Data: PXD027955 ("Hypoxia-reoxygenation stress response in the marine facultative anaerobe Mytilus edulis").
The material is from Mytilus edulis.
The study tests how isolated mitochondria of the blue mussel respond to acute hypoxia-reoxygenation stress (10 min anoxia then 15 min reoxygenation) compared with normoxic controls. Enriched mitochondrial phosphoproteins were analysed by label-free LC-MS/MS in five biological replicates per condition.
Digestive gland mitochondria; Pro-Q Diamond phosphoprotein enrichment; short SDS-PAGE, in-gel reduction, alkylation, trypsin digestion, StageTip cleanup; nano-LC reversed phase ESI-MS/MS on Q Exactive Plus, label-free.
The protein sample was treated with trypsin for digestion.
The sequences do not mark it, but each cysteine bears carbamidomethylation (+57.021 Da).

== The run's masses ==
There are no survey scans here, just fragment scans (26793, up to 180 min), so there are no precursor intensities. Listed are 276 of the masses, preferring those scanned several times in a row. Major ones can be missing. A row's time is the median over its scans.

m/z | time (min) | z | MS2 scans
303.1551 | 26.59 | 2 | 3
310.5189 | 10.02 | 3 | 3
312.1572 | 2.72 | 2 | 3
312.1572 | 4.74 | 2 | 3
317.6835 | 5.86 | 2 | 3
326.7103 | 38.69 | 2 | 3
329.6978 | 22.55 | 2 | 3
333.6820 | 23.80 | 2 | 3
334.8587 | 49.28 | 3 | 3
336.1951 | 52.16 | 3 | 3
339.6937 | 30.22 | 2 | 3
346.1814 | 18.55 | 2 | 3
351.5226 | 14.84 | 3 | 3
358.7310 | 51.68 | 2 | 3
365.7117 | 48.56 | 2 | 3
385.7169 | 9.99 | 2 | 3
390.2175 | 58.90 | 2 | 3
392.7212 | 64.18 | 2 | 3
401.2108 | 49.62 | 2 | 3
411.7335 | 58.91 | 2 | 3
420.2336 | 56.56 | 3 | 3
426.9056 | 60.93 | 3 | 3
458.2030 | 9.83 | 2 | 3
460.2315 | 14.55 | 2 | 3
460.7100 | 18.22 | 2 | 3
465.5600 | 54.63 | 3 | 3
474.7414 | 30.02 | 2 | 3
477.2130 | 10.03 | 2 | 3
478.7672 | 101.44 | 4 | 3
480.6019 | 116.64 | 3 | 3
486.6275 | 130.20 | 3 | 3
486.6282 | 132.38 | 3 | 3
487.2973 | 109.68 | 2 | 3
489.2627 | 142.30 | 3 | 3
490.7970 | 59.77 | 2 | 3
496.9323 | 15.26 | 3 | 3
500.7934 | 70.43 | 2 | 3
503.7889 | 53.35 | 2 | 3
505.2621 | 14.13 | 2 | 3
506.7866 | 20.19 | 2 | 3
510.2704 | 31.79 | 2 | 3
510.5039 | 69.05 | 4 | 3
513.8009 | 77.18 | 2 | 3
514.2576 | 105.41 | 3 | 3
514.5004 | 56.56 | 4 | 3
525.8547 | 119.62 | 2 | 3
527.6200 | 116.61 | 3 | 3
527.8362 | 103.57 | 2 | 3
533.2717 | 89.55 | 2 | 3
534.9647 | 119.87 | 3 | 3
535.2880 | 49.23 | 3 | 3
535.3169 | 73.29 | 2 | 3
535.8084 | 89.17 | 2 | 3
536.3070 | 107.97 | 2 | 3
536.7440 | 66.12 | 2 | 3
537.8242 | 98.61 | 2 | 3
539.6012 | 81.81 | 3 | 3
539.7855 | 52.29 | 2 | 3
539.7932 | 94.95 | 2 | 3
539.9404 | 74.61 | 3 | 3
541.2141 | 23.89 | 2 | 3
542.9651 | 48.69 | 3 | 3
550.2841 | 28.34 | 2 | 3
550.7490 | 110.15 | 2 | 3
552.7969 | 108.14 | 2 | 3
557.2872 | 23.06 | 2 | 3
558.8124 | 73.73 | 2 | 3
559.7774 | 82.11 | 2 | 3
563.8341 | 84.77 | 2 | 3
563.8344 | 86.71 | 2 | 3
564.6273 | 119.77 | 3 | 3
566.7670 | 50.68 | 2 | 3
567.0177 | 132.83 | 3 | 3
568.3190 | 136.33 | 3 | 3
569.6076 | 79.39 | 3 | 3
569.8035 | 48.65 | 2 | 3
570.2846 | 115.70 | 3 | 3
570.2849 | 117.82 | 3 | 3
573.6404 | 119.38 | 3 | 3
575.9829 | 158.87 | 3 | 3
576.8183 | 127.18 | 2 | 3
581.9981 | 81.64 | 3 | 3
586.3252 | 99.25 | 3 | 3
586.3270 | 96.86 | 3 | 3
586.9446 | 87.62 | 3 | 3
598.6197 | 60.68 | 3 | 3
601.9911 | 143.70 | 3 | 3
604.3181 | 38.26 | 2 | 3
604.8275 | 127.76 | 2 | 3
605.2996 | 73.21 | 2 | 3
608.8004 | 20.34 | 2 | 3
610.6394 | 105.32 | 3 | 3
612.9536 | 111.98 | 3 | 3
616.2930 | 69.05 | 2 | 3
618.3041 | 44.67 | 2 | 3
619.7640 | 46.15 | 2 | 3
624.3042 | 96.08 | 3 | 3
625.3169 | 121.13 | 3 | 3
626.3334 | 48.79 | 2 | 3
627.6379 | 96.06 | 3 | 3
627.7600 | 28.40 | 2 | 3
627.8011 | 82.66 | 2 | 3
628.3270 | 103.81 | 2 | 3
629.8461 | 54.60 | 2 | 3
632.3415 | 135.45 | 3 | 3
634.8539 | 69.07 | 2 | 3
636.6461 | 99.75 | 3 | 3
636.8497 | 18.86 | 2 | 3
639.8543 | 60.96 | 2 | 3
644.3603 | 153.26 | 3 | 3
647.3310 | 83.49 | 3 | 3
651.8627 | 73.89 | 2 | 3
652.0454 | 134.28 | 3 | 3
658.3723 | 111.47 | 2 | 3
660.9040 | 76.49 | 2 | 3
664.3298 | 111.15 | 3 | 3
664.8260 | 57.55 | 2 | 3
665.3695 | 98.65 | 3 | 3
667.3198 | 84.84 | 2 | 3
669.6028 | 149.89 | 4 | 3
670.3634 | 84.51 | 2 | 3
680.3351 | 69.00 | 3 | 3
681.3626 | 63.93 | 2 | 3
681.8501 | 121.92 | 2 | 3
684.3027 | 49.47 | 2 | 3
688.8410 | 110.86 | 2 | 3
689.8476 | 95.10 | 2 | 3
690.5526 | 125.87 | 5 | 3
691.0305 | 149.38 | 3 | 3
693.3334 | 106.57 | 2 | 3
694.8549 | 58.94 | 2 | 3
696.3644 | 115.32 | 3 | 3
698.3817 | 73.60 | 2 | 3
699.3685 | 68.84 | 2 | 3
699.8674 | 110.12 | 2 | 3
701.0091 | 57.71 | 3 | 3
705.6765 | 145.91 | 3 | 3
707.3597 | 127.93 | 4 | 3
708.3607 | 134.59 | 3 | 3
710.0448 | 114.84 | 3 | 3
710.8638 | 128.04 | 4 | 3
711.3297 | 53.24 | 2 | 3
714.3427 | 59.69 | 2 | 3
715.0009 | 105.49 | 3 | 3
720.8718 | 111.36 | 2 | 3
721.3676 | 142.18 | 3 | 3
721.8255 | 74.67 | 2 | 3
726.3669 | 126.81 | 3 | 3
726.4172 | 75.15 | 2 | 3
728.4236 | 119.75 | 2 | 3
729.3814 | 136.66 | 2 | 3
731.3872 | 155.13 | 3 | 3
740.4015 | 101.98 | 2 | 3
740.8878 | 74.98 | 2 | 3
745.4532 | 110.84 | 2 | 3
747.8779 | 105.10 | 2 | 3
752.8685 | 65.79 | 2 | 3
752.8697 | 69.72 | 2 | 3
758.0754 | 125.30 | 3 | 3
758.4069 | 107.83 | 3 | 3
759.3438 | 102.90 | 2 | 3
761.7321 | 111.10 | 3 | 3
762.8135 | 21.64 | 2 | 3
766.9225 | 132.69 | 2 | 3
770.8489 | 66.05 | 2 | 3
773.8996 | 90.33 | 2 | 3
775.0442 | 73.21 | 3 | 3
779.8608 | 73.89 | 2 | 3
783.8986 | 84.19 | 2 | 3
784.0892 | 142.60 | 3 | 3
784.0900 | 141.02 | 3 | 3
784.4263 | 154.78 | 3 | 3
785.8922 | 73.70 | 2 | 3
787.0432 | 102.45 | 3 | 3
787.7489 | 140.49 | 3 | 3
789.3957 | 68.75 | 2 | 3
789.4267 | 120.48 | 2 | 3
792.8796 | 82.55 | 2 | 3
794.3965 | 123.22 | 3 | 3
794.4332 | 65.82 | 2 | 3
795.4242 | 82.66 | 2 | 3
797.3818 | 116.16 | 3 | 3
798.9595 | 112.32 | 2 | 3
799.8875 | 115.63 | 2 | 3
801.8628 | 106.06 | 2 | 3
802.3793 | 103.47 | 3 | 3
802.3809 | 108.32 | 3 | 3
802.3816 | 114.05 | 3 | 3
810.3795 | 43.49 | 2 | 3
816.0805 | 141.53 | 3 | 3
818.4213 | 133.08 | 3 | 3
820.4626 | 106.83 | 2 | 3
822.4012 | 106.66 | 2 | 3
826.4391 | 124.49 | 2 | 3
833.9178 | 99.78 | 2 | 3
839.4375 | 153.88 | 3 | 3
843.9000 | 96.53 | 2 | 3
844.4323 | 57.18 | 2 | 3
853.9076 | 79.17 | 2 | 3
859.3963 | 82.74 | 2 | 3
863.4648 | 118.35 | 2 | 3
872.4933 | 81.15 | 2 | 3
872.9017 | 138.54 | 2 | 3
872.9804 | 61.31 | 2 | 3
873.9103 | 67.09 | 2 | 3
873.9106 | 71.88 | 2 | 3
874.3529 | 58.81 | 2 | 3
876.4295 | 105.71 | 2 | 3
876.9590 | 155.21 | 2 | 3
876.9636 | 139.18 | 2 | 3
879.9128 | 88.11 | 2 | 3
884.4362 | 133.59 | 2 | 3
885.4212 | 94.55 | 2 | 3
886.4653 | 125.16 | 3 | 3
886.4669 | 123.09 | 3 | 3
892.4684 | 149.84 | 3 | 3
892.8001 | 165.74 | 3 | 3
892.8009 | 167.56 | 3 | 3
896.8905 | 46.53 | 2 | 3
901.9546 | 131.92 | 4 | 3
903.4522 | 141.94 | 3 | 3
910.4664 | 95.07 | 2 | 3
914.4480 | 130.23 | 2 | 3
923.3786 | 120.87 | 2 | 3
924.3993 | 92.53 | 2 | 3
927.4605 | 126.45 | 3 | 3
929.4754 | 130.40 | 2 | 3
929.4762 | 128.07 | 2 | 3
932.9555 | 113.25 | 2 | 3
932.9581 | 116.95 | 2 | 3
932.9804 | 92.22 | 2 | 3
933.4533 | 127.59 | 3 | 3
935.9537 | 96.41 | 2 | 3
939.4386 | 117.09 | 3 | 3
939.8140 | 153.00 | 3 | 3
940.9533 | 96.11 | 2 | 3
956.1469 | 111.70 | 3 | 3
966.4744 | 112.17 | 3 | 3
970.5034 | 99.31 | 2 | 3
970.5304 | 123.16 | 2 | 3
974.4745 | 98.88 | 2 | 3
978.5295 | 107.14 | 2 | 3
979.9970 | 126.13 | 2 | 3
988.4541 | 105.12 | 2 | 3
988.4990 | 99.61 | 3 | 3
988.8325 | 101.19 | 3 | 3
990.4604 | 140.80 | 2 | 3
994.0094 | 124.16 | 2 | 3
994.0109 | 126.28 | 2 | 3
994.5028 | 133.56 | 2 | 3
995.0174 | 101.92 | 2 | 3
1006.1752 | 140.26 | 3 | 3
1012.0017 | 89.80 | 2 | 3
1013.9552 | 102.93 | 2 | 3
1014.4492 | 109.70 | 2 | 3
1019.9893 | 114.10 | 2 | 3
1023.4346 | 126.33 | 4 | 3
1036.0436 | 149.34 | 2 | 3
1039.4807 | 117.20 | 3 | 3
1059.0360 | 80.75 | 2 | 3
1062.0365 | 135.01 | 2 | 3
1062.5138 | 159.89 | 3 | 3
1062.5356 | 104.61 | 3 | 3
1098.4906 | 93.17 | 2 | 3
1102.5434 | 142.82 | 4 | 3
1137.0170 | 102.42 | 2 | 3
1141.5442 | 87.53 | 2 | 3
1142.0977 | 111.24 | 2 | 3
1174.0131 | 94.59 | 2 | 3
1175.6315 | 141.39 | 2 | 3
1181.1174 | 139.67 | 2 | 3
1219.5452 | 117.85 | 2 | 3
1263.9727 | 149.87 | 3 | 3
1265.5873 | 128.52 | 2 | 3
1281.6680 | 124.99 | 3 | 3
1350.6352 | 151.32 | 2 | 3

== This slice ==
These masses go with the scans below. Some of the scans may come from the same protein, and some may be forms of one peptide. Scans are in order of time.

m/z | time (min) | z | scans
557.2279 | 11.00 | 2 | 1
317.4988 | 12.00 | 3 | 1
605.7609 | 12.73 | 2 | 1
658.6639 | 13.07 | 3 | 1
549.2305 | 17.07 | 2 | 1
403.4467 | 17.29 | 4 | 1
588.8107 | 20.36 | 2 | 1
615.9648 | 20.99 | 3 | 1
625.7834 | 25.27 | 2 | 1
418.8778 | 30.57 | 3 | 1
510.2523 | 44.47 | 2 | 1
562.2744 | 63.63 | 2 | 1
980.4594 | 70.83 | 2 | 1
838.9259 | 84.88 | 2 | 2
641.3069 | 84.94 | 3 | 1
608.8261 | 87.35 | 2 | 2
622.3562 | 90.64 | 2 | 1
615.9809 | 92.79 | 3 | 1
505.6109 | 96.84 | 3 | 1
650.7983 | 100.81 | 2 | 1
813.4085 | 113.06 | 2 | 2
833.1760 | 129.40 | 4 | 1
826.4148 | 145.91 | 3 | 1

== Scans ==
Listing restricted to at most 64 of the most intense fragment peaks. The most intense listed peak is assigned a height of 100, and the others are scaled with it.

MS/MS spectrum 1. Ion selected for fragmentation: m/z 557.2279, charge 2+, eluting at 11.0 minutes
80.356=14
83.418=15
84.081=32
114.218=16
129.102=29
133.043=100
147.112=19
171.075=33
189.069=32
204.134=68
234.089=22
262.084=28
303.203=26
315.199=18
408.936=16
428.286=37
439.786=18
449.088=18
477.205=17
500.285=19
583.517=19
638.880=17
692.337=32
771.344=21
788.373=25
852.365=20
Peak annotations:
* 147.112 = y1
* 204.134 = y2
* 303.203 = y3
* 692.337 = y6
* 852.365 = y7
* 262.084 = b2
* 129.102 = y1-H2O
* 788.373 = y7-CH4SO
* 133.043 = a1
* 234.089 = a2
* 84.081 = imm. K-NH3
Sequence: CTCQNM(ox)VGK (confident)
Source protein: Ig-like domain-containing protein (MEDL_45308, A0A8S3TS56)

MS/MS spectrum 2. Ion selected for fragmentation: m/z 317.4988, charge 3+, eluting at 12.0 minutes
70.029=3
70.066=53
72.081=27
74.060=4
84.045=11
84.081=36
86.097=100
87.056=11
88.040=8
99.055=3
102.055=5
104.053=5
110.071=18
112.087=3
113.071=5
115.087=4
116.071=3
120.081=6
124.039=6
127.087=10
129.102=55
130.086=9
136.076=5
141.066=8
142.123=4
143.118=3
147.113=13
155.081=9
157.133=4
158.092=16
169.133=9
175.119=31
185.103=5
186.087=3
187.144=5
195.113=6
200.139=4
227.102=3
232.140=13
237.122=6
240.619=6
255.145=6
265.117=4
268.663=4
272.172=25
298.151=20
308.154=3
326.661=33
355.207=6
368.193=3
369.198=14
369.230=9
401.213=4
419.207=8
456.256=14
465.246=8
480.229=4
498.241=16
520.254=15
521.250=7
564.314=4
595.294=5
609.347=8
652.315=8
Peak annotations:
* 175.119 = y1
* 232.140 = y2
* 369.198 = y3
* 185.103 = y3++
* 498.241 = y4
* 595.294 = y5
* 298.151 = y5++
* 652.315 = y6
* 326.661 = y6++
* 186.087 = b2
* 480.229 = y4-H2O
* 240.619 = y4-H2O++
* 87.056 = a1
* 158.092 = a2
* 127.087 = internal GP-CO
* 155.081 = internal GP
* 227.102 = internal PE
* 70.066 = imm. P
* 84.045 = imm. E-H2O
* 86.097 = imm. L/I
* 102.055 = imm. E
* 110.071 = imm. H
* 112.087 = imm. R-NH3
Sequence: NALGPEHGR (confident)
Source protein: PDP (MEDL_41811, A0A8S3TES0)

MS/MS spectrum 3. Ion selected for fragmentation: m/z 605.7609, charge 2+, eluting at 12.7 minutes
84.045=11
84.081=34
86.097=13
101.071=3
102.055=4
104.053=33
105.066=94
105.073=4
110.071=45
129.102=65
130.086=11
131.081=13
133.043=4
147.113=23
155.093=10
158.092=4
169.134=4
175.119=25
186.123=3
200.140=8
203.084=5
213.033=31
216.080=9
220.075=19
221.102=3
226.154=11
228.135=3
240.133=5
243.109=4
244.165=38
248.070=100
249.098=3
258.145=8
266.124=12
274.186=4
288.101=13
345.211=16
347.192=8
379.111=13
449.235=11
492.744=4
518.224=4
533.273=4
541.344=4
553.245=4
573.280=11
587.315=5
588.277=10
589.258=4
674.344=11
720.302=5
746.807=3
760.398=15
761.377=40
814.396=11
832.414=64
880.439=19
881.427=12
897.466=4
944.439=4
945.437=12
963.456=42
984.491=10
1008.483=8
Peak annotations:
* 147.113 = y1
* 244.165 = y2
* 345.211 = y3
* 587.315 = y5
* 674.344 = y6
* 761.377 = y7
* 832.414 = y8
* 963.456 = y9
* 248.070 = b2
* 379.111 = b3
* 129.102 = y1-H2O
* 130.086 = y1-NH3
* 226.154 = y2-H2O
* 814.396 = y8-H2O
* 945.437 = y9-H2O
* 553.245 = y10-H2O++
* 220.075 = a2
* 203.084 = internal MA
* 243.109 = internal NQ
* 84.045 = imm. Q-NH3
* 84.081 = imm. K-NH3
* 101.071 = imm. Q
* 104.053 = imm. M
* 133.043 = imm. C(cam)
Sequence: SCMASSNQTPK (confident)
Source protein: DED domain-containing protein (MEDL_44662, A0A8S3TK12)

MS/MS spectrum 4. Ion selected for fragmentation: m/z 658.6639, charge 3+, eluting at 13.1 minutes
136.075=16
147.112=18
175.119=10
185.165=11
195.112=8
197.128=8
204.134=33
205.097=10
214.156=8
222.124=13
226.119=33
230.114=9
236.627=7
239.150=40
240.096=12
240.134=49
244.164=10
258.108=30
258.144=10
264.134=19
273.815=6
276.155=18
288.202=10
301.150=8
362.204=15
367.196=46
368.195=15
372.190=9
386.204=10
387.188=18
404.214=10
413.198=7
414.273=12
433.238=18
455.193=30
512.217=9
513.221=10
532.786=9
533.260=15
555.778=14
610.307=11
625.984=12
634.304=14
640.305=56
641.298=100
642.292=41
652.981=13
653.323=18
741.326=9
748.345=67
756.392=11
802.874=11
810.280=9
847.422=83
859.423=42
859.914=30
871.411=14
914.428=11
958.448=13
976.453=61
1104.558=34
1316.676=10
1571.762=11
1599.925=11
Peak annotations:
* 147.112 = y1
* 276.155 = y2
* 404.214 = y3
* 533.260 = y4
* 634.304 = y5
* 748.345 = y6
* 847.422 = y7
* 976.453 = y8
* 1104.558 = y9
* 802.874 = y13++
* 859.423 = y14++
* 756.392 = b6
* 914.428 = b15++
* 258.144 = y2-H2O
* 386.204 = y3-H2O
* 387.188 = y3-NH3
* 958.448 = y8-H2O
* 239.150 = b2-H2O
* 240.134 = b2-NH3
* 610.307 = b5-NH3
* 555.778 = b9-NH3++
* 652.981 = p-NH3+++
* 230.114 = internal EQ-CO
* 240.096 = internal EQ-H2O
* 258.108 = internal EQ
* 372.190 = internal ENK
Sequence: KQIEQENKEVNTEQEK (confident)
Source protein: CRYAB (MEDL_63267, A0A8S3VBZ7)

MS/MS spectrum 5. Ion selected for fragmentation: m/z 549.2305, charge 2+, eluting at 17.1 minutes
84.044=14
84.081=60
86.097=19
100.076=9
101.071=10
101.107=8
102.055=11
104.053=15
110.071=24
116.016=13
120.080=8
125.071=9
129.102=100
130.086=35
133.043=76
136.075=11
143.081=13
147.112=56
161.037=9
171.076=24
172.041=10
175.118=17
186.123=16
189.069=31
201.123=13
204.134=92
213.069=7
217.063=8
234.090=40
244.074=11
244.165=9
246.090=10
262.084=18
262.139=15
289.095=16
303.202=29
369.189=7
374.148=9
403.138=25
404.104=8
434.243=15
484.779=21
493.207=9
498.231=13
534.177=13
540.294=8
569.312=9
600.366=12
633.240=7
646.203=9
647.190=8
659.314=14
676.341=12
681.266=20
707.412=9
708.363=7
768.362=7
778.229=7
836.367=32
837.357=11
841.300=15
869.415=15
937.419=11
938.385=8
Compared with scan 1, this peptide measures about 15.99 Da lighter. Recurring here: that scan's b2, y1, y2 and y3. Moved by the same mass: scan 1's y6 to 676.341, y7 to 836.367.
Peak annotations:
* 147.112 = y1
* 204.134 = y2
* 303.202 = y3
* 434.243 = y4
* 676.341 = y6
* 836.367 = y7
* 937.419 = y8
* 262.084 = b2
* 129.102 = y1-H2O
* 130.086 = y1-NH3
* 186.123 = y2-H2O
* 659.314 = y6-NH3
* 244.074 = b2-H2O
* 404.104 = b3-H2O
* 646.203 = b5-H2O
* 647.190 = b5-NH3
* 778.229 = b6-NH3
* 133.043 = a1
* 234.090 = a2
* 246.090 = internal NM
* 289.095 = internal CQ
* 374.148 = internal QNM
* 403.138 = internal CQN
* 534.177 = internal CQNM
* 84.044 = imm. Q-NH3
* 84.081 = imm. K-NH3
* 101.071 = imm. Q
* 101.107 = imm. K
* 104.053 = imm. M
Sequence: CTCQNMVGK (confident)
Source protein: Ig-like domain-containing protein (MEDL_45308, A0A8S3TS56)

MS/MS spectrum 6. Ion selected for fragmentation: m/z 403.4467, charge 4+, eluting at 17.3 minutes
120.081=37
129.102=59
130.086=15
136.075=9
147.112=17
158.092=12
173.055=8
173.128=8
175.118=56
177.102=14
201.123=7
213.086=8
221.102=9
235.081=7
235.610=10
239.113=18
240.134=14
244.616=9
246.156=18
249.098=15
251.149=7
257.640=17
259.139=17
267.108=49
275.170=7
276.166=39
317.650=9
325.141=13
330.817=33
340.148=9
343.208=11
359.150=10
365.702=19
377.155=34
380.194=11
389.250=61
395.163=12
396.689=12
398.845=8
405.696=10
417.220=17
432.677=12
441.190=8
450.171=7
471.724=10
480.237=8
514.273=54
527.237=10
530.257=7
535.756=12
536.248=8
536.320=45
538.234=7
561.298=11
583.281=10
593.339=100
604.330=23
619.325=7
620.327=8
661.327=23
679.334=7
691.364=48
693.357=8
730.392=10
Peak annotations:
* 175.118 = y1
* 276.166 = y2
* 389.250 = y3
* 536.320 = y4
* 593.339 = y5
* 730.392 = y6
* 365.702 = y6++
* 480.237 = y8++
* 267.108 = b2
* 395.163 = b3
* 441.190 = b7++
* 340.148 = b8+++
* 538.234 = b9++
* 158.092 = y1-NH3
* 259.139 = y2-NH3
* 471.724 = y8-NH3++
* 535.756 = y9-H2O++
* 536.248 = y9-NH3++
* 249.098 = b2-H2O
* 377.155 = b3-H2O
* 317.650 = b5-H2O++
* 432.677 = b7-NH3++
* 239.113 = a2
* 120.081 = imm. F
Sequence: HEQKEDNHGFITR (confident)
Source protein: CRYAB (MEDL_63267, A0A8S3VBZ7)

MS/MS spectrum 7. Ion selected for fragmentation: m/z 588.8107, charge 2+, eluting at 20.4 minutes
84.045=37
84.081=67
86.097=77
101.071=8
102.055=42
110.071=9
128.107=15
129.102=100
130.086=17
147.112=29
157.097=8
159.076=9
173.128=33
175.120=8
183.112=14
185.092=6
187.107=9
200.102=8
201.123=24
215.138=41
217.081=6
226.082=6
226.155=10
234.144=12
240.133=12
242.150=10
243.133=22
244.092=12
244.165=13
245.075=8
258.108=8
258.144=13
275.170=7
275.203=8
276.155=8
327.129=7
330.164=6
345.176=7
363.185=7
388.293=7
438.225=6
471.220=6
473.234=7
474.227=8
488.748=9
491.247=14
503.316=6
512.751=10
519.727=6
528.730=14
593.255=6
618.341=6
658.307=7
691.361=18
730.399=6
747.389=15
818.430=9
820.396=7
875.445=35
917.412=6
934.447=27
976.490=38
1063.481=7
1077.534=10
Peak annotations:
* 147.112 = y1
* 275.203 = y2
* 388.293 = y3
* 503.316 = y4
* 618.341 = y5
* 747.389 = y6
* 818.430 = y7
* 875.445 = y8
* 438.225 = y8++
* 976.490 = y9
* 488.748 = y9++
* 1077.534 = y10
* 201.123 = b2
* 129.102 = y1-H2O
* 130.086 = y1-NH3
* 183.112 = b2-H2O
* 173.128 = a2
* 258.108 = internal GAE
* 84.045 = imm. E-H2O
* 84.081 = imm. K-NH3
* 86.097 = imm. L/I
* 102.055 = imm. E
Sequence: VTTGAEDDLKK (confident)
Source protein: SPG7 (MEDL_35128, A0A8S3SYF0)

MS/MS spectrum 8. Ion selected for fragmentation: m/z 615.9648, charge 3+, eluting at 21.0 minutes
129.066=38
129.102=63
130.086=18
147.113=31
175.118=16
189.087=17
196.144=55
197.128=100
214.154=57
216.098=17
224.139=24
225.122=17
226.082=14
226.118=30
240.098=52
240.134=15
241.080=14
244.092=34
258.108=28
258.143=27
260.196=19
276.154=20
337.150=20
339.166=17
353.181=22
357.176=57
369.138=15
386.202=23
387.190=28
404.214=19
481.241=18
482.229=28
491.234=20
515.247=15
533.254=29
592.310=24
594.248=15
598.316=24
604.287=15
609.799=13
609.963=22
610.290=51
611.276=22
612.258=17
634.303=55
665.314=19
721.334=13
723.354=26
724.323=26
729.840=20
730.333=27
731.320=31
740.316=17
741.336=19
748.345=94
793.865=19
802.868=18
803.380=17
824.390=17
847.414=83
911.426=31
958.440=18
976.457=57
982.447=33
Compared with scan 4, this peptide measures about 128.10 Da lighter. Shared peaks include that scan's y2, y3, y4, y5, y6, y7, y8 and y13++.
Peak annotations:
* 147.113 = y1
* 276.154 = y2
* 404.214 = y3
* 533.254 = y4
* 634.303 = y5
* 748.345 = y6
* 847.414 = y7
* 976.457 = y8
* 609.799 = y10++
* 802.868 = y13++
* 129.102 = y1-H2O
* 130.086 = y1-NH3
* 258.143 = y2-H2O
* 386.202 = y3-H2O
* 387.190 = y3-NH3
* 515.247 = y4-H2O
* 730.333 = y6-H2O
* 731.320 = y6-NH3
* 958.440 = y8-H2O
* 665.314 = y11-H2O++
* 729.840 = y12-NH3++
* 793.865 = y13-H2O++
* 224.139 = b2-H2O
* 225.122 = b2-NH3
* 353.181 = b3-H2O
* 481.241 = b4-H2O
* 724.323 = b6-H2O
* 982.447 = b8-NH3
* 491.234 = b8-H2O++
* 214.154 = a2
* 609.963 = p-H2O+++
* 610.290 = p-NH3+++
* 216.098 = internal NT
* 226.082 = internal EN-H2O
* 240.098 = internal EQ-H2O
* 244.092 = internal EN
* 258.108 = internal EQ
Sequence: QIEQENKEVNTEQEK (confident)
Source protein: CRYAB (MEDL_63267, A0A8S3VBZ7)

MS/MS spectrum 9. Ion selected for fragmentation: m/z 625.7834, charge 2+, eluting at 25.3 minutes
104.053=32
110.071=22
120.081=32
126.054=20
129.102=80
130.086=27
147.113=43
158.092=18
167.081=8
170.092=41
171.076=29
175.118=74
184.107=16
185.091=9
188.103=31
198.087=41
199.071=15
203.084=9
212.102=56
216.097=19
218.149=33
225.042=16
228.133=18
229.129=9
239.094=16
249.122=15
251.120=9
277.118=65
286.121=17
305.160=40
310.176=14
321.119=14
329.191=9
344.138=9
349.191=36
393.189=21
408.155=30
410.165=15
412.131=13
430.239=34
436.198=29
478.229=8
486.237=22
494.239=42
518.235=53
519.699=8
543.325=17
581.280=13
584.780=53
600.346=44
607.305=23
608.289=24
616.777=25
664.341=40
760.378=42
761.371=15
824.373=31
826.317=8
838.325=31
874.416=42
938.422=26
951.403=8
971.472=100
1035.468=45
Peak annotations:
* 175.118 = y1
* 393.189 = y3
* 494.239 = y4
* 664.341 = y6
* 824.373 = y7
* 938.422 = y8
* 1035.468 = y9
* 518.235 = y9++
* 216.097 = b2
* 158.092 = y1-NH3
* 329.191 = y3-CH4SO
* 430.239 = y4-CH4SO
* 543.325 = y5-CH4SO
* 600.346 = y6-CH4SO
* 760.378 = y7-CH4SO
* 874.416 = y8-CH4SO
* 971.472 = y9-CH4SO
* 486.237 = y9-CH4SO++
* 198.087 = b2-H2O
* 199.071 = b2-NH3
* 410.165 = b4-NH3
* 188.103 = a2
* 616.777 = p-H2O++
* 104.053 = imm. M
Sequence: QSPNCGLTAM(ox)R (confident)
Source protein: Uncharacterized protein (MEDL_39293, A0A8S3T404)

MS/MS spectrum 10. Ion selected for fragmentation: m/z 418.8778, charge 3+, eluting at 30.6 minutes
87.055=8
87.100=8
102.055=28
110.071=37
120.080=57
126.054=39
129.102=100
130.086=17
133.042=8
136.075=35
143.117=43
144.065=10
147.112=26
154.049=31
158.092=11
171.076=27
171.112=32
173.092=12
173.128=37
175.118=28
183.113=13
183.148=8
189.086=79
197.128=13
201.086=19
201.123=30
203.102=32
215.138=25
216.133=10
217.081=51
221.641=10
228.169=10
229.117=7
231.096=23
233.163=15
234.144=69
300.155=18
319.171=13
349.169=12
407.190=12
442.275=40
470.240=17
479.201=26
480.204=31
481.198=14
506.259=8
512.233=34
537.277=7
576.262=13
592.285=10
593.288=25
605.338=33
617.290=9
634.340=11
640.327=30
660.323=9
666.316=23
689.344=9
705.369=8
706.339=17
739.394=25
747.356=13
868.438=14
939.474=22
Peak annotations:
* 147.112 = y1
* 234.144 = y2
* 349.169 = y3
* 512.233 = y4
* 640.327 = y5
* 739.394 = y6
* 868.438 = y7
* 939.474 = y8
* 470.240 = y8++
* 217.081 = b2
* 129.102 = y1-H2O
* 130.086 = y1-NH3
* 216.133 = y2-H2O
* 189.086 = a2
* 300.155 = internal EVA
* 407.190 = internal KYD
* 506.259 = internal VKYD
* 102.055 = imm. E
* 136.075 = imm. Y
Sequence: SEVAEVKYDSK (confident)
Source protein: CRYAB (MEDL_63267, A0A8S3VBZ7)
Probable second peptide in the scan: ELICSGR/2 at m/z 417.71, with y1 175.118, y3 319.171, y4 479.201, y5 592.285, y6 705.369

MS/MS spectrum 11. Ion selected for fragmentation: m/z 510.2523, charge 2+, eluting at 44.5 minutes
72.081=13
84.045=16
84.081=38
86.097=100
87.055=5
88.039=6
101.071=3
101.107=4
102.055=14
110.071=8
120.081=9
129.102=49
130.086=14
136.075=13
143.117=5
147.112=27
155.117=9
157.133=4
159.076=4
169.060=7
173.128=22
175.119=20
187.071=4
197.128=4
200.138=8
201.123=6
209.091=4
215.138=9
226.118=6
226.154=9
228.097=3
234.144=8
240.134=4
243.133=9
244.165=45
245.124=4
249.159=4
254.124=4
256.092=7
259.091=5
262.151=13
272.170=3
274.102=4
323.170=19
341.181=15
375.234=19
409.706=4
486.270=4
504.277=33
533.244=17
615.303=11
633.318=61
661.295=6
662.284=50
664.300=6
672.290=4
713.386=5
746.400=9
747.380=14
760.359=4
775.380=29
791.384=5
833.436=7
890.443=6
Peak annotations:
* 175.119 = y1
* 262.151 = y2
* 375.234 = y3
* 504.277 = y4
* 633.318 = y5
* 746.400 = y6
* 833.436 = y7
* 187.071 = b2
* 274.102 = b3
* 245.124 = y2-NH3
* 486.270 = y4-H2O
* 615.303 = y5-H2O
* 169.060 = b2-H2O
* 256.092 = b3-H2O
* 102.055 = a1
* 159.076 = a2
* 84.045 = imm. E-H2O
* 86.097 = imm. L/I
Sequence: EGSIEEISR (confident)
Source protein: STIM2 (MEDL_51879, A0A8S3U2D4)

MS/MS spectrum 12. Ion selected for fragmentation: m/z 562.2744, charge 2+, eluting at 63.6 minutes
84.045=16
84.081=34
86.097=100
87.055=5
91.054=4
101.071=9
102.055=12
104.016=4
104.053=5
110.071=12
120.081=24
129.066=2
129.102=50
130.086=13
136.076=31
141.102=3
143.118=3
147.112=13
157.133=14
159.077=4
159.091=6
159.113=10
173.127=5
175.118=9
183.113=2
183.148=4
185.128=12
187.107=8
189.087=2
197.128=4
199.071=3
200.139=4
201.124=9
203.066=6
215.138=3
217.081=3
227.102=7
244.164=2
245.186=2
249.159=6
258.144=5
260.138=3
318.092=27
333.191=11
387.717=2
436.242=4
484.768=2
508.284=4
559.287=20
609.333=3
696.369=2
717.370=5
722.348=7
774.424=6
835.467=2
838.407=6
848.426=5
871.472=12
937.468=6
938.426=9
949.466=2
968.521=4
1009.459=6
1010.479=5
Peak annotations:
* 147.112 = y1
* 333.191 = y2
* 559.287 = y4
* 722.348 = y5
* 938.426 = y7
* 1009.459 = y8
* 185.128 = b2
* 129.102 = y1-H2O
* 130.086 = y1-NH3
* 157.133 = a2
* 244.164 = a3
* 84.045 = imm. E-H2O
* 84.081 = imm. K-NH3
* 86.097 = imm. L/I
* 102.055 = imm. E
* 136.076 = imm. Y
* 159.091 = imm. W
Sequence: IASEYPEWK selected as M+1 (fairly confident)
Source protein: DED domain-containing protein (MEDL_44662, A0A8S3TK12)

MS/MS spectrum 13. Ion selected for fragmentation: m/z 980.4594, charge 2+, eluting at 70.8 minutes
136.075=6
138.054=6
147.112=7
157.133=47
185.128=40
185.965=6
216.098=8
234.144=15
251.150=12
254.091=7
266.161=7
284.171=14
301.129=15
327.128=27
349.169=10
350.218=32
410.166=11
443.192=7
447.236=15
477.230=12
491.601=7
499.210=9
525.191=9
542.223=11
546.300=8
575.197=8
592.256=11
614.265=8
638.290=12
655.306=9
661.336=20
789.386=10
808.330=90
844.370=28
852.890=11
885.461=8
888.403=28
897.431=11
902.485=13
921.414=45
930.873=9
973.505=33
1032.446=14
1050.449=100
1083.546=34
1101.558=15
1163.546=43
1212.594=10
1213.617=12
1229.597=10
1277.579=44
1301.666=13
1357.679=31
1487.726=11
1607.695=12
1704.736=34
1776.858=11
Peak annotations:
* 147.112 = y1
* 234.144 = y2
* 349.169 = y3
* 477.230 = y4
* 592.256 = y5
* 808.330 = y7
* 921.414 = y8
* 1050.449 = y9
* 1163.546 = y10
* 1277.579 = y11
* 1607.695 = y14
* 1704.736 = y15
* 852.890 = y15++
* 888.403 = y16++
* 185.128 = b2
* 1032.446 = y9-H2O
* 844.370 = y15-NH3++
* 157.133 = a2
* 216.098 = internal NT
* 327.128 = internal PDN
* 655.306 = internal PDNTNI
Sequence: AIAPDNTNIEISEDQDSK (confident)
Source protein: Ig-like domain-containing protein (MEDL_45308, A0A8S3TS56)

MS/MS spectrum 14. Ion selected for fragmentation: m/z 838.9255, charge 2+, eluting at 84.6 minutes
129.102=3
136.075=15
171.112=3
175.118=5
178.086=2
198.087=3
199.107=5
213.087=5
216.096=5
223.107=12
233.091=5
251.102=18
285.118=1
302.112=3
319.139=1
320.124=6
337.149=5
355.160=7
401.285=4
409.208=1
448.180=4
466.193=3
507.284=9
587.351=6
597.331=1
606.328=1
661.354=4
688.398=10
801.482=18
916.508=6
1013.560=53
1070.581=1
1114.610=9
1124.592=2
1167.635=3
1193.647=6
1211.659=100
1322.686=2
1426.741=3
Peak annotations:
* 175.118 = y1
* 401.285 = y3
* 587.351 = y5
* 688.398 = y6
* 801.482 = y7
* 916.508 = y8
* 1013.560 = y9
* 507.284 = y9++
* 1114.610 = y10
* 1211.659 = y11
* 606.328 = y11++
* 1426.741 = y13
* 251.102 = b2
* 466.193 = b4
* 1193.647 = y11-H2O
* 597.331 = y11-H2O++
* 1322.686 = y12-NH3
* 661.354 = y12-H2O++
* 233.091 = b2-H2O
* 320.124 = b3-H2O
* 448.180 = b4-H2O
* 223.107 = a2
* 171.112 = internal PT-CO
* 198.087 = internal SQ-H2O
* 199.107 = internal PT
* 213.087 = internal PD
* 216.096 = internal SQ
* 136.075 = imm. Y
Sequence: YSSQPTPDITGEIIR (confident)
Source protein: Ig-like domain-containing protein (MEDL_45308, A0A8S3TS56)

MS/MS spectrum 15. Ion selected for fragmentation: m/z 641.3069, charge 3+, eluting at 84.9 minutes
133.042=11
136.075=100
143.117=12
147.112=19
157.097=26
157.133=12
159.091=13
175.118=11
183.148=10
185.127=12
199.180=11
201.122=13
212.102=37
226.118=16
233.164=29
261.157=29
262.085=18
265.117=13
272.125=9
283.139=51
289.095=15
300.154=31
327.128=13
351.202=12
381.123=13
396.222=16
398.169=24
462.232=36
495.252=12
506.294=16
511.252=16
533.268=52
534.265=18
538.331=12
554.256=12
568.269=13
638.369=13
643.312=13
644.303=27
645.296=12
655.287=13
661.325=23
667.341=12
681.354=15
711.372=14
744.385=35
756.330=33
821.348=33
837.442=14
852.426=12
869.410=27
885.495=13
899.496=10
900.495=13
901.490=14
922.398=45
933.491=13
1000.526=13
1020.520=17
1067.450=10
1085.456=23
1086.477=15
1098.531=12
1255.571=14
Peak annotations:
* 147.112 = y1
* 261.157 = y2
* 462.232 = y4
* 533.268 = y5
* 661.325 = y6
* 821.348 = y7
* 922.398 = y8
* 1085.456 = y9
* 1255.571 = y11
* 157.097 = b2
* 272.125 = b3
* 554.256 = b6
* 667.341 = b7
* 837.442 = b9
* 1000.526 = b10
* 643.312 = y6-H2O
* 644.303 = y6-NH3
* 1067.450 = y9-H2O
* 157.133 = internal AL-CO
* 185.127 = internal AL
* 212.102 = internal PN
* 262.085 = internal TC
* 265.117 = internal YT
* 283.139 = internal PNA
* 289.095 = internal CQ
* 327.128 = internal DPN
* 396.222 = internal PNAL
* 398.169 = internal DPNA
* 133.042 = imm. C(cam)
* 136.075 = imm. Y
Sequence: GVDPNALGLYTCQASNNK (confident)
Source protein: Ig-like domain-containing protein (MEDL_45308, A0A8S3TS56)

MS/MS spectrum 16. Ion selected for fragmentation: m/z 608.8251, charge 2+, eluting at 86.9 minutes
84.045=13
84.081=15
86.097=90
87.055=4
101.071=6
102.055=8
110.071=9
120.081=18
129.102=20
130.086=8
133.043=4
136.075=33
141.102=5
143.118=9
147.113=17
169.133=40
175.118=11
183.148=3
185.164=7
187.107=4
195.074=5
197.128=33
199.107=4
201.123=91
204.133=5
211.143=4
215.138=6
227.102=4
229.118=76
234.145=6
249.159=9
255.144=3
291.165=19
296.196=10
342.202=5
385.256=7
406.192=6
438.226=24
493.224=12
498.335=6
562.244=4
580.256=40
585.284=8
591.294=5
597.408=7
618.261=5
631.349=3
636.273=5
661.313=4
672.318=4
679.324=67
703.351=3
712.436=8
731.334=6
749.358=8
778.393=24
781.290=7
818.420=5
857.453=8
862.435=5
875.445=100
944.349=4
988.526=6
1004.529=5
Peak annotations:
* 147.113 = y1
* 204.133 = y2
* 291.165 = y3
* 406.192 = y4
* 493.224 = y5
* 580.256 = y6
* 679.324 = y7
* 778.393 = y8
* 875.445 = y9
* 438.226 = y9++
* 988.526 = y10
* 229.118 = b2
* 342.202 = b3
* 129.102 = y1-H2O
* 130.086 = y1-NH3
* 187.107 = y2-NH3
* 562.244 = y6-H2O
* 661.313 = y7-H2O
* 201.123 = a2
* 169.133 = internal PV-CO
* 183.148 = internal LP-CO
* 197.128 = internal PV
* 211.143 = internal LP
* 296.196 = internal PVV
* 585.284 = internal PVVSSD
* 84.081 = imm. K-NH3
* 86.097 = imm. L/I
Sequence: DLLPVVSSDSGK (confident)
Source protein: HLCS (MEDL_61781, A0A8S3V5V8)

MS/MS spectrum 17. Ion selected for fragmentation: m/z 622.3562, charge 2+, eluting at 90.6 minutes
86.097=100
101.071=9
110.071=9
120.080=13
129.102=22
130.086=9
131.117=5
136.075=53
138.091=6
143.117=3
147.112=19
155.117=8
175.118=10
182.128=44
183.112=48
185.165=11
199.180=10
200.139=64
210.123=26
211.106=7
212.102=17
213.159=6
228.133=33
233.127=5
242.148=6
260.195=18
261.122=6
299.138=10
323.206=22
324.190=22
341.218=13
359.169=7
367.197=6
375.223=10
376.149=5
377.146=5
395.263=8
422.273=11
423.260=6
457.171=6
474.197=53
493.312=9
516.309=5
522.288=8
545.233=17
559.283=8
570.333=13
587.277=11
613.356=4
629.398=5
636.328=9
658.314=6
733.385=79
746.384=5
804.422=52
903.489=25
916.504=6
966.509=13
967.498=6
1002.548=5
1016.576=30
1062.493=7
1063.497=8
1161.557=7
Peak annotations:
* 147.112 = y1
* 260.195 = y2
* 375.223 = y3
* 522.288 = y4
* 636.328 = y5
* 733.385 = y6
* 367.197 = y6++
* 804.422 = y7
* 903.489 = y8
* 1016.576 = y9
* 228.133 = b2
* 341.218 = b3
* 129.102 = y1-H2O
* 130.086 = y1-NH3
* 210.123 = b2-H2O
* 211.106 = b2-NH3
* 323.206 = b3-H2O
* 324.190 = b3-NH3
* 422.273 = b4-H2O
* 423.260 = b4-NH3
* 493.312 = b5-H2O
* 966.509 = b9-H2O
* 101.071 = a1
* 200.139 = a2
* 185.165 = internal VL-CO
* 212.102 = internal PN
* 213.159 = internal VL
* 359.169 = internal PNF
* 377.146 = internal NFD
* 474.197 = internal PNFD
* 587.277 = internal PNFDI
* 86.097 = imm. L/I
* 120.080 = imm. F
Sequence: QVLVAPNFDIK (confident)
Source protein: PDP (MEDL_41811, A0A8S3TES0)

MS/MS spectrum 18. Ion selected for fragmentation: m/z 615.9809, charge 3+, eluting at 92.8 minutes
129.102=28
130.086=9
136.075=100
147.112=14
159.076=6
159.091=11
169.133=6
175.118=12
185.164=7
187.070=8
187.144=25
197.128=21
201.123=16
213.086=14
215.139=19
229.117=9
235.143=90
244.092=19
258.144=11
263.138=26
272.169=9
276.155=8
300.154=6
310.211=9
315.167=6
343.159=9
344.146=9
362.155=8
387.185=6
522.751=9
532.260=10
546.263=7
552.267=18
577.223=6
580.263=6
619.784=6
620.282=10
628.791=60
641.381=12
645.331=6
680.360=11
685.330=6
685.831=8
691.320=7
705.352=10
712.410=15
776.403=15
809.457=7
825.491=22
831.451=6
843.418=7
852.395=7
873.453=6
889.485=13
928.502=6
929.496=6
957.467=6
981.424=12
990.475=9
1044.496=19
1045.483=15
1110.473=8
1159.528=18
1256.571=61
Peak annotations:
* 147.112 = y1
* 276.155 = y2
* 552.267 = y4
* 680.360 = y5
* 843.418 = y6
* 957.467 = y7
* 1044.496 = y8
* 522.751 = y8++
* 1159.528 = y9
* 580.263 = y9++
* 1256.571 = y10
* 628.791 = y10++
* 685.330 = y11++
* 263.138 = b2
* 129.102 = y1-H2O
* 130.086 = y1-NH3
* 258.144 = y2-H2O
* 387.185 = y3-H2O
* 619.784 = y10-H2O++
* 620.282 = y10-NH3++
* 235.143 = a2
* 187.144 = internal LT-CO
* 197.128 = internal LT-H2O
* 213.086 = internal PD
* 215.139 = internal LT
* 577.223 = internal PDSNY
* 136.075 = imm. Y
* 685.831 = y11++ M+1
Sequence: YVLTLPDSNYKFEEK (confident)
Source protein: SPG7 (MEDL_35128, A0A8S3SYF0)

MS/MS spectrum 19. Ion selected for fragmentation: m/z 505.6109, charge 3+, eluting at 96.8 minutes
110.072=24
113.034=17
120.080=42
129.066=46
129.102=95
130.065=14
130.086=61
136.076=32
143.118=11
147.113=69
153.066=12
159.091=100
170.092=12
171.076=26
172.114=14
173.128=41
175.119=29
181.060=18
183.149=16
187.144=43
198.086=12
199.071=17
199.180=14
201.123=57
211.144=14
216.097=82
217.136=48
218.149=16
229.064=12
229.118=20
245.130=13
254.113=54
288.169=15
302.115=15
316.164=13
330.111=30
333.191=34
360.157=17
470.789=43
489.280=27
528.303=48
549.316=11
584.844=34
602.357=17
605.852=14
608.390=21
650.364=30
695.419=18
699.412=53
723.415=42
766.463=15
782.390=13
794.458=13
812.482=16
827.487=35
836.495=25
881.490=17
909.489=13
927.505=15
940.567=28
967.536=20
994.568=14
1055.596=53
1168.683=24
Peak annotations:
* 147.113 = y1
* 333.191 = y2
* 827.487 = y7
* 940.567 = y8
* 470.789 = y8++
* 1055.596 = y9
* 528.303 = y9++
* 1168.683 = y10
* 584.844 = y10++
* 650.364 = y11++
* 216.097 = b2
* 129.102 = y1-H2O
* 130.086 = y1-NH3
* 316.164 = y2-NH3
* 198.086 = b2-H2O
* 199.071 = b2-NH3
* 330.111 = b3-NH3
* 360.157 = internal MLD
* 159.091 = imm. W
Sequence: TNMLDLGRPIAWK (confident)
Source protein: HLCS (MEDL_61781, A0A8S3V5V8)

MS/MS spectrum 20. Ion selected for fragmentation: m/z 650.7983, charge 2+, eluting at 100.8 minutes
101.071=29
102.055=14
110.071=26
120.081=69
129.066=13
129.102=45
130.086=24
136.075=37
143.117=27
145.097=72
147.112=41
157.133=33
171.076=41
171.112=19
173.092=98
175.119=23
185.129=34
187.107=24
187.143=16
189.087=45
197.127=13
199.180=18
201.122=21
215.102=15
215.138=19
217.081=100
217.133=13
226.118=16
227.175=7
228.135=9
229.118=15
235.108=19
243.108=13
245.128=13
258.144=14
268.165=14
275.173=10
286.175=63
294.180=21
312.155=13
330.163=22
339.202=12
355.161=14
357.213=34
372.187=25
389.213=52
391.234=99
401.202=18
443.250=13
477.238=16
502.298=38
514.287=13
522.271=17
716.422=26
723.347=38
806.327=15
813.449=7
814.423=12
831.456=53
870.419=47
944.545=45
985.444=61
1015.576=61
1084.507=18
Peak annotations:
* 147.112 = y1
* 294.180 = y2
* 391.234 = y3
* 522.271 = y4
* 723.347 = y6
* 870.419 = y7
* 985.444 = y8
* 1084.507 = y9
* 217.081 = b2
* 129.102 = y1-H2O
* 130.086 = y1-NH3
* 189.087 = a2
* 120.081 = imm. F
Sequence: TDVDFSNMPFK (confident)
Source protein: MTTP (MEDL_52423, A0A8S3U2B6)
Probable second peptide in the scan: TAIAIDTIINQK/2 at m/z 650.88, with b2 173.092, y2 275.173, b3 286.175, b4 357.213, y3 389.213, y4 502.298, y7 831.456, y9 1015.576

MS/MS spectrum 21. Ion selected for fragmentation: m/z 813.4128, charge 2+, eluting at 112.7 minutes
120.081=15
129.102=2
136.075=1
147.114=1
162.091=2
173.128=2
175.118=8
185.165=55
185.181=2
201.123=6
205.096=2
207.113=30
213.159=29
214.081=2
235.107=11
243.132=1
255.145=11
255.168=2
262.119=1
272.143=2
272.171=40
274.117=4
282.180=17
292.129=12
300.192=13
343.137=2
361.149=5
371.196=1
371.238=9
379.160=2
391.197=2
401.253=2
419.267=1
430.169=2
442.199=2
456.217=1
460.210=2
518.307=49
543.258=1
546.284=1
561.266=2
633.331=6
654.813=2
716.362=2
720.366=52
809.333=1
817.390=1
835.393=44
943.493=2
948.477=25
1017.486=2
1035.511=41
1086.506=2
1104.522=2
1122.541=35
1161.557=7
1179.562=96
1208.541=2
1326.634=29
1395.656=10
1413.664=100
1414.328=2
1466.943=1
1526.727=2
Peak annotations:
* 175.118 = y1
* 272.171 = y2
* 371.238 = y3
* 518.307 = y4
* 633.331 = y5
* 720.366 = y6
* 835.393 = y7
* 948.477 = y8
* 1035.511 = y9
* 1122.541 = y10
* 1179.562 = y11
* 1326.634 = y12
* 1413.664 = y13
* 213.159 = b2
* 300.192 = b3
* 255.145 = y2-NH3
* 817.390 = y7-H2O
* 1104.522 = y10-H2O
* 1161.557 = y11-H2O
* 654.813 = y12-H2O++
* 1395.656 = y13-H2O
* 282.180 = b3-H2O
* 185.165 = a2
* 173.128 = internal IS-CO
* 201.123 = internal IS
* 205.096 = internal FG
* 207.113 = internal SF-CO
* 235.107 = internal SF
* 274.117 = internal SFG-H2O
* 292.129 = internal SFG
* 379.160 = internal SFGS
* 120.081 = imm. F
Sequence: VISFGSSLDSDFVPR (confident)
Source protein: HLCS (MEDL_61781, A0A8S3V5V8)

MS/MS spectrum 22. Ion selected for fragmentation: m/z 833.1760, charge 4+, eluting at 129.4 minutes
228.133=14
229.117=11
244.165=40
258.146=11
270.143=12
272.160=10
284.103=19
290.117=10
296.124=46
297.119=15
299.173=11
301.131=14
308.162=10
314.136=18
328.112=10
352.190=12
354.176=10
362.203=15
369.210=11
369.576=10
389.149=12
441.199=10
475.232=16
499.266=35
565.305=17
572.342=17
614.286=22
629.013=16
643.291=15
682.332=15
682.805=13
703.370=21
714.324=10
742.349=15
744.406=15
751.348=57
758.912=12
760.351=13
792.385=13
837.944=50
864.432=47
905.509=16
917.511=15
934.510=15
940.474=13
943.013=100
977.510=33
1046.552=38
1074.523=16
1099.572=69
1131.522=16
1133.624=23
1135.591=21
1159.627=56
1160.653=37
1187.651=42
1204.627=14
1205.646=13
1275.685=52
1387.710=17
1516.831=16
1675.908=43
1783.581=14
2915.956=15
Peak annotations:
* 362.203 = y3
* 499.266 = y4
* 614.286 = y5
* 751.348 = y6
* 864.432 = y7
* 977.510 = y8
* 1204.627 = y10
* 1275.685 = y11
* 1516.831 = y13
* 758.912 = y13++
* 837.944 = y15++
* 943.013 = y17++
* 629.013 = y17+++
* 1099.572 = y20++
* 760.351 = b9
* 1131.522 = b12
* 258.146 = y2-NH3
* 934.510 = y17-NH3++
* 354.176 = b5-H2O
* 643.291 = b8-H2O
* 742.349 = b9-H2O
* 228.133 = internal NL
* 272.160 = internal ISA
* 290.117 = internal MSA
* 296.124 = internal PSE-H2O
* 301.131 = internal WN
* 314.136 = internal PSE
* 369.210 = internal PISA
Sequence: GSGGLMSAVWNAPSEPISALQANLLLHDHSQK selected as M+1 (fairly confident)
Source protein: MTTP (MEDL_52423, A0A8S3U2B6)

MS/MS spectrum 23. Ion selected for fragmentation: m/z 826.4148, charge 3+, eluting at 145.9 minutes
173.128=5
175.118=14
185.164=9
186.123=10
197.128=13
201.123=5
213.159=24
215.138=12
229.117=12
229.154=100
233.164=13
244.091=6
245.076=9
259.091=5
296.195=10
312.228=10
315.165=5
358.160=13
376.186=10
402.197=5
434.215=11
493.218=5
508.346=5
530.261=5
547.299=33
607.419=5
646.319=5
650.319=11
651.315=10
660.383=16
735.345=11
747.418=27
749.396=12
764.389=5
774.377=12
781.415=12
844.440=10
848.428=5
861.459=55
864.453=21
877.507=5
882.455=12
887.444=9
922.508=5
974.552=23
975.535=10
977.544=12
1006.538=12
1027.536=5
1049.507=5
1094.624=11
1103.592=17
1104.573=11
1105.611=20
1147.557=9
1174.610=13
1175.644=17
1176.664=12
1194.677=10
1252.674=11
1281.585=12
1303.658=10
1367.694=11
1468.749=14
Peak annotations:
* 175.118 = y1
* 434.215 = y3
* 547.299 = y4
* 660.383 = y5
* 747.418 = y6
* 861.459 = y7
* 974.552 = y8
* 1103.592 = y9
* 1174.610 = y10
* 1303.658 = y11
* 376.186 = b3
* 646.319 = b7
* 774.377 = b8
* 844.440 = y7-NH3
* 233.164 = a2
* 244.091 = internal DAG
* 315.165 = internal INS
Sequence: IFDAGAAQLGTEEAEINSILCVR (confident)
Source protein: Annexin (MEDL_29167, A0A8S3S307)

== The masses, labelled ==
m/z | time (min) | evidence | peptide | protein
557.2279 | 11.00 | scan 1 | CTCQNM(ox)VGK | Ig-like domain-containing protein (A0A8S3TS56)
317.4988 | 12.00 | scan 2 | NALGPEHGR | PDP (A0A8S3TES0)
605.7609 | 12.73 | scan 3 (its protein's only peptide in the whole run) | SCMASSNQTPK | DED domain-containing protein (A0A8S3TK12) (rests on one peptide)
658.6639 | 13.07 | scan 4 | KQIEQENKEVNTEQEK | CRYAB (A0A8S3VBZ7)
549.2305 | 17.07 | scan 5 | CTCQNMVGK | Ig-like domain-containing protein (A0A8S3TS56)
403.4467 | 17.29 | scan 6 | HEQKEDNHGFITR | CRYAB (A0A8S3VBZ7)
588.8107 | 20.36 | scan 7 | VTTGAEDDLKK | SPG7 (A0A8S3SYF0)
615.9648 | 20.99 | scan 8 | QIEQENKEVNTEQEK | CRYAB (A0A8S3VBZ7)
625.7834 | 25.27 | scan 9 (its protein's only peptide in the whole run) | QSPNCGLTAM(ox)R | Uncharacterized protein (A0A8S3T404) (rests on one peptide)
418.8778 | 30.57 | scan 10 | SEVAEVKYDSK | CRYAB (A0A8S3VBZ7)
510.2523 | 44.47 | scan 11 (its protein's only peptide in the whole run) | EGSIEEISR | STIM2 (A0A8S3U2D4) (rests on one peptide)
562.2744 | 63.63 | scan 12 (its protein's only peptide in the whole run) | IASEYPEWK selected as M+1 | DED domain-containing protein (A0A8S3TK12) (rests on one peptide)
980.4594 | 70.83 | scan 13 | AIAPDNTNIEISEDQDSK | Ig-like domain-containing protein (A0A8S3TS56)
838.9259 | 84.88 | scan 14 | YSSQPTPDITGEIIR | Ig-like domain-containing protein (A0A8S3TS56)
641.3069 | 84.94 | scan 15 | GVDPNALGLYTCQASNNK | Ig-like domain-containing protein (A0A8S3TS56)
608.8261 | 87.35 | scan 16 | DLLPVVSSDSGK | HLCS (A0A8S3V5V8)
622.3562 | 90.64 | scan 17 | QVLVAPNFDIK | PDP (A0A8S3TES0)
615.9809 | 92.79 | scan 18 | YVLTLPDSNYKFEEK | SPG7 (A0A8S3SYF0)
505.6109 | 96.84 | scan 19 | TNMLDLGRPIAWK | HLCS (A0A8S3V5V8)
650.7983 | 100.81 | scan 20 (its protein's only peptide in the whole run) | TDVDFSNMPFK | MTTP (A0A8S3U2B6) (rests on one peptide)
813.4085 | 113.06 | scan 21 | VISFGSSLDSDFVPR | HLCS (A0A8S3V5V8)
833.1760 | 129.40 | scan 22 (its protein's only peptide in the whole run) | GSGGLMSAVWNAPSEPISALQANLLLHDHSQK selected as M+1 | MTTP (A0A8S3U2B6) (rests on one peptide)
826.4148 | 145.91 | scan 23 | IFDAGAAQLGTEEAEINSILCVR | Annexin (A0A8S3S307)

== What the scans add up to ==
- Scans 1, 5, 13, 14 and 15: 4 peptides of Ig-like domain-containing protein (MEDL_45308, A0A8S3TS56). These scans cover residues 67-84, 208-216, 296-313 and 324-338 of its 365 residues.
- Scans 2 and 17: 2 peptides of PDP (MEDL_41811, A0A8S3TES0). These scans cover residues 87-97 and 131-139 of its 185 residues.
- Scans 3 and 12: 2 peptides of DED domain-containing protein (MEDL_44662, A0A8S3TK12). These scans cover residues 263-273 and 653-661 of its 878 residues.
- Scans 4, 6, 8 and 10: 4 peptides of CRYAB (MEDL_63267, A0A8S3VBZ7). These scans cover residues 87-97, 128-140 and 189-204 of its 208 residues.
- Scans 7 and 18: 2 peptides of SPG7 (MEDL_35128, A0A8S3SYF0). These scans cover residues 178-192 and 613-623 of its 749 residues.
- Scans 16, 19 and 21: 3 peptides of HLCS (MEDL_61781, A0A8S3V5V8). These scans cover residues 131-143, 331-345 and 481-492 of its 668 residues.
- Scans 20 and 22: 2 peptides of MTTP (MEDL_52423, A0A8S3U2B6). These scans cover residues 413-444 and 519-529 of its 573 residues.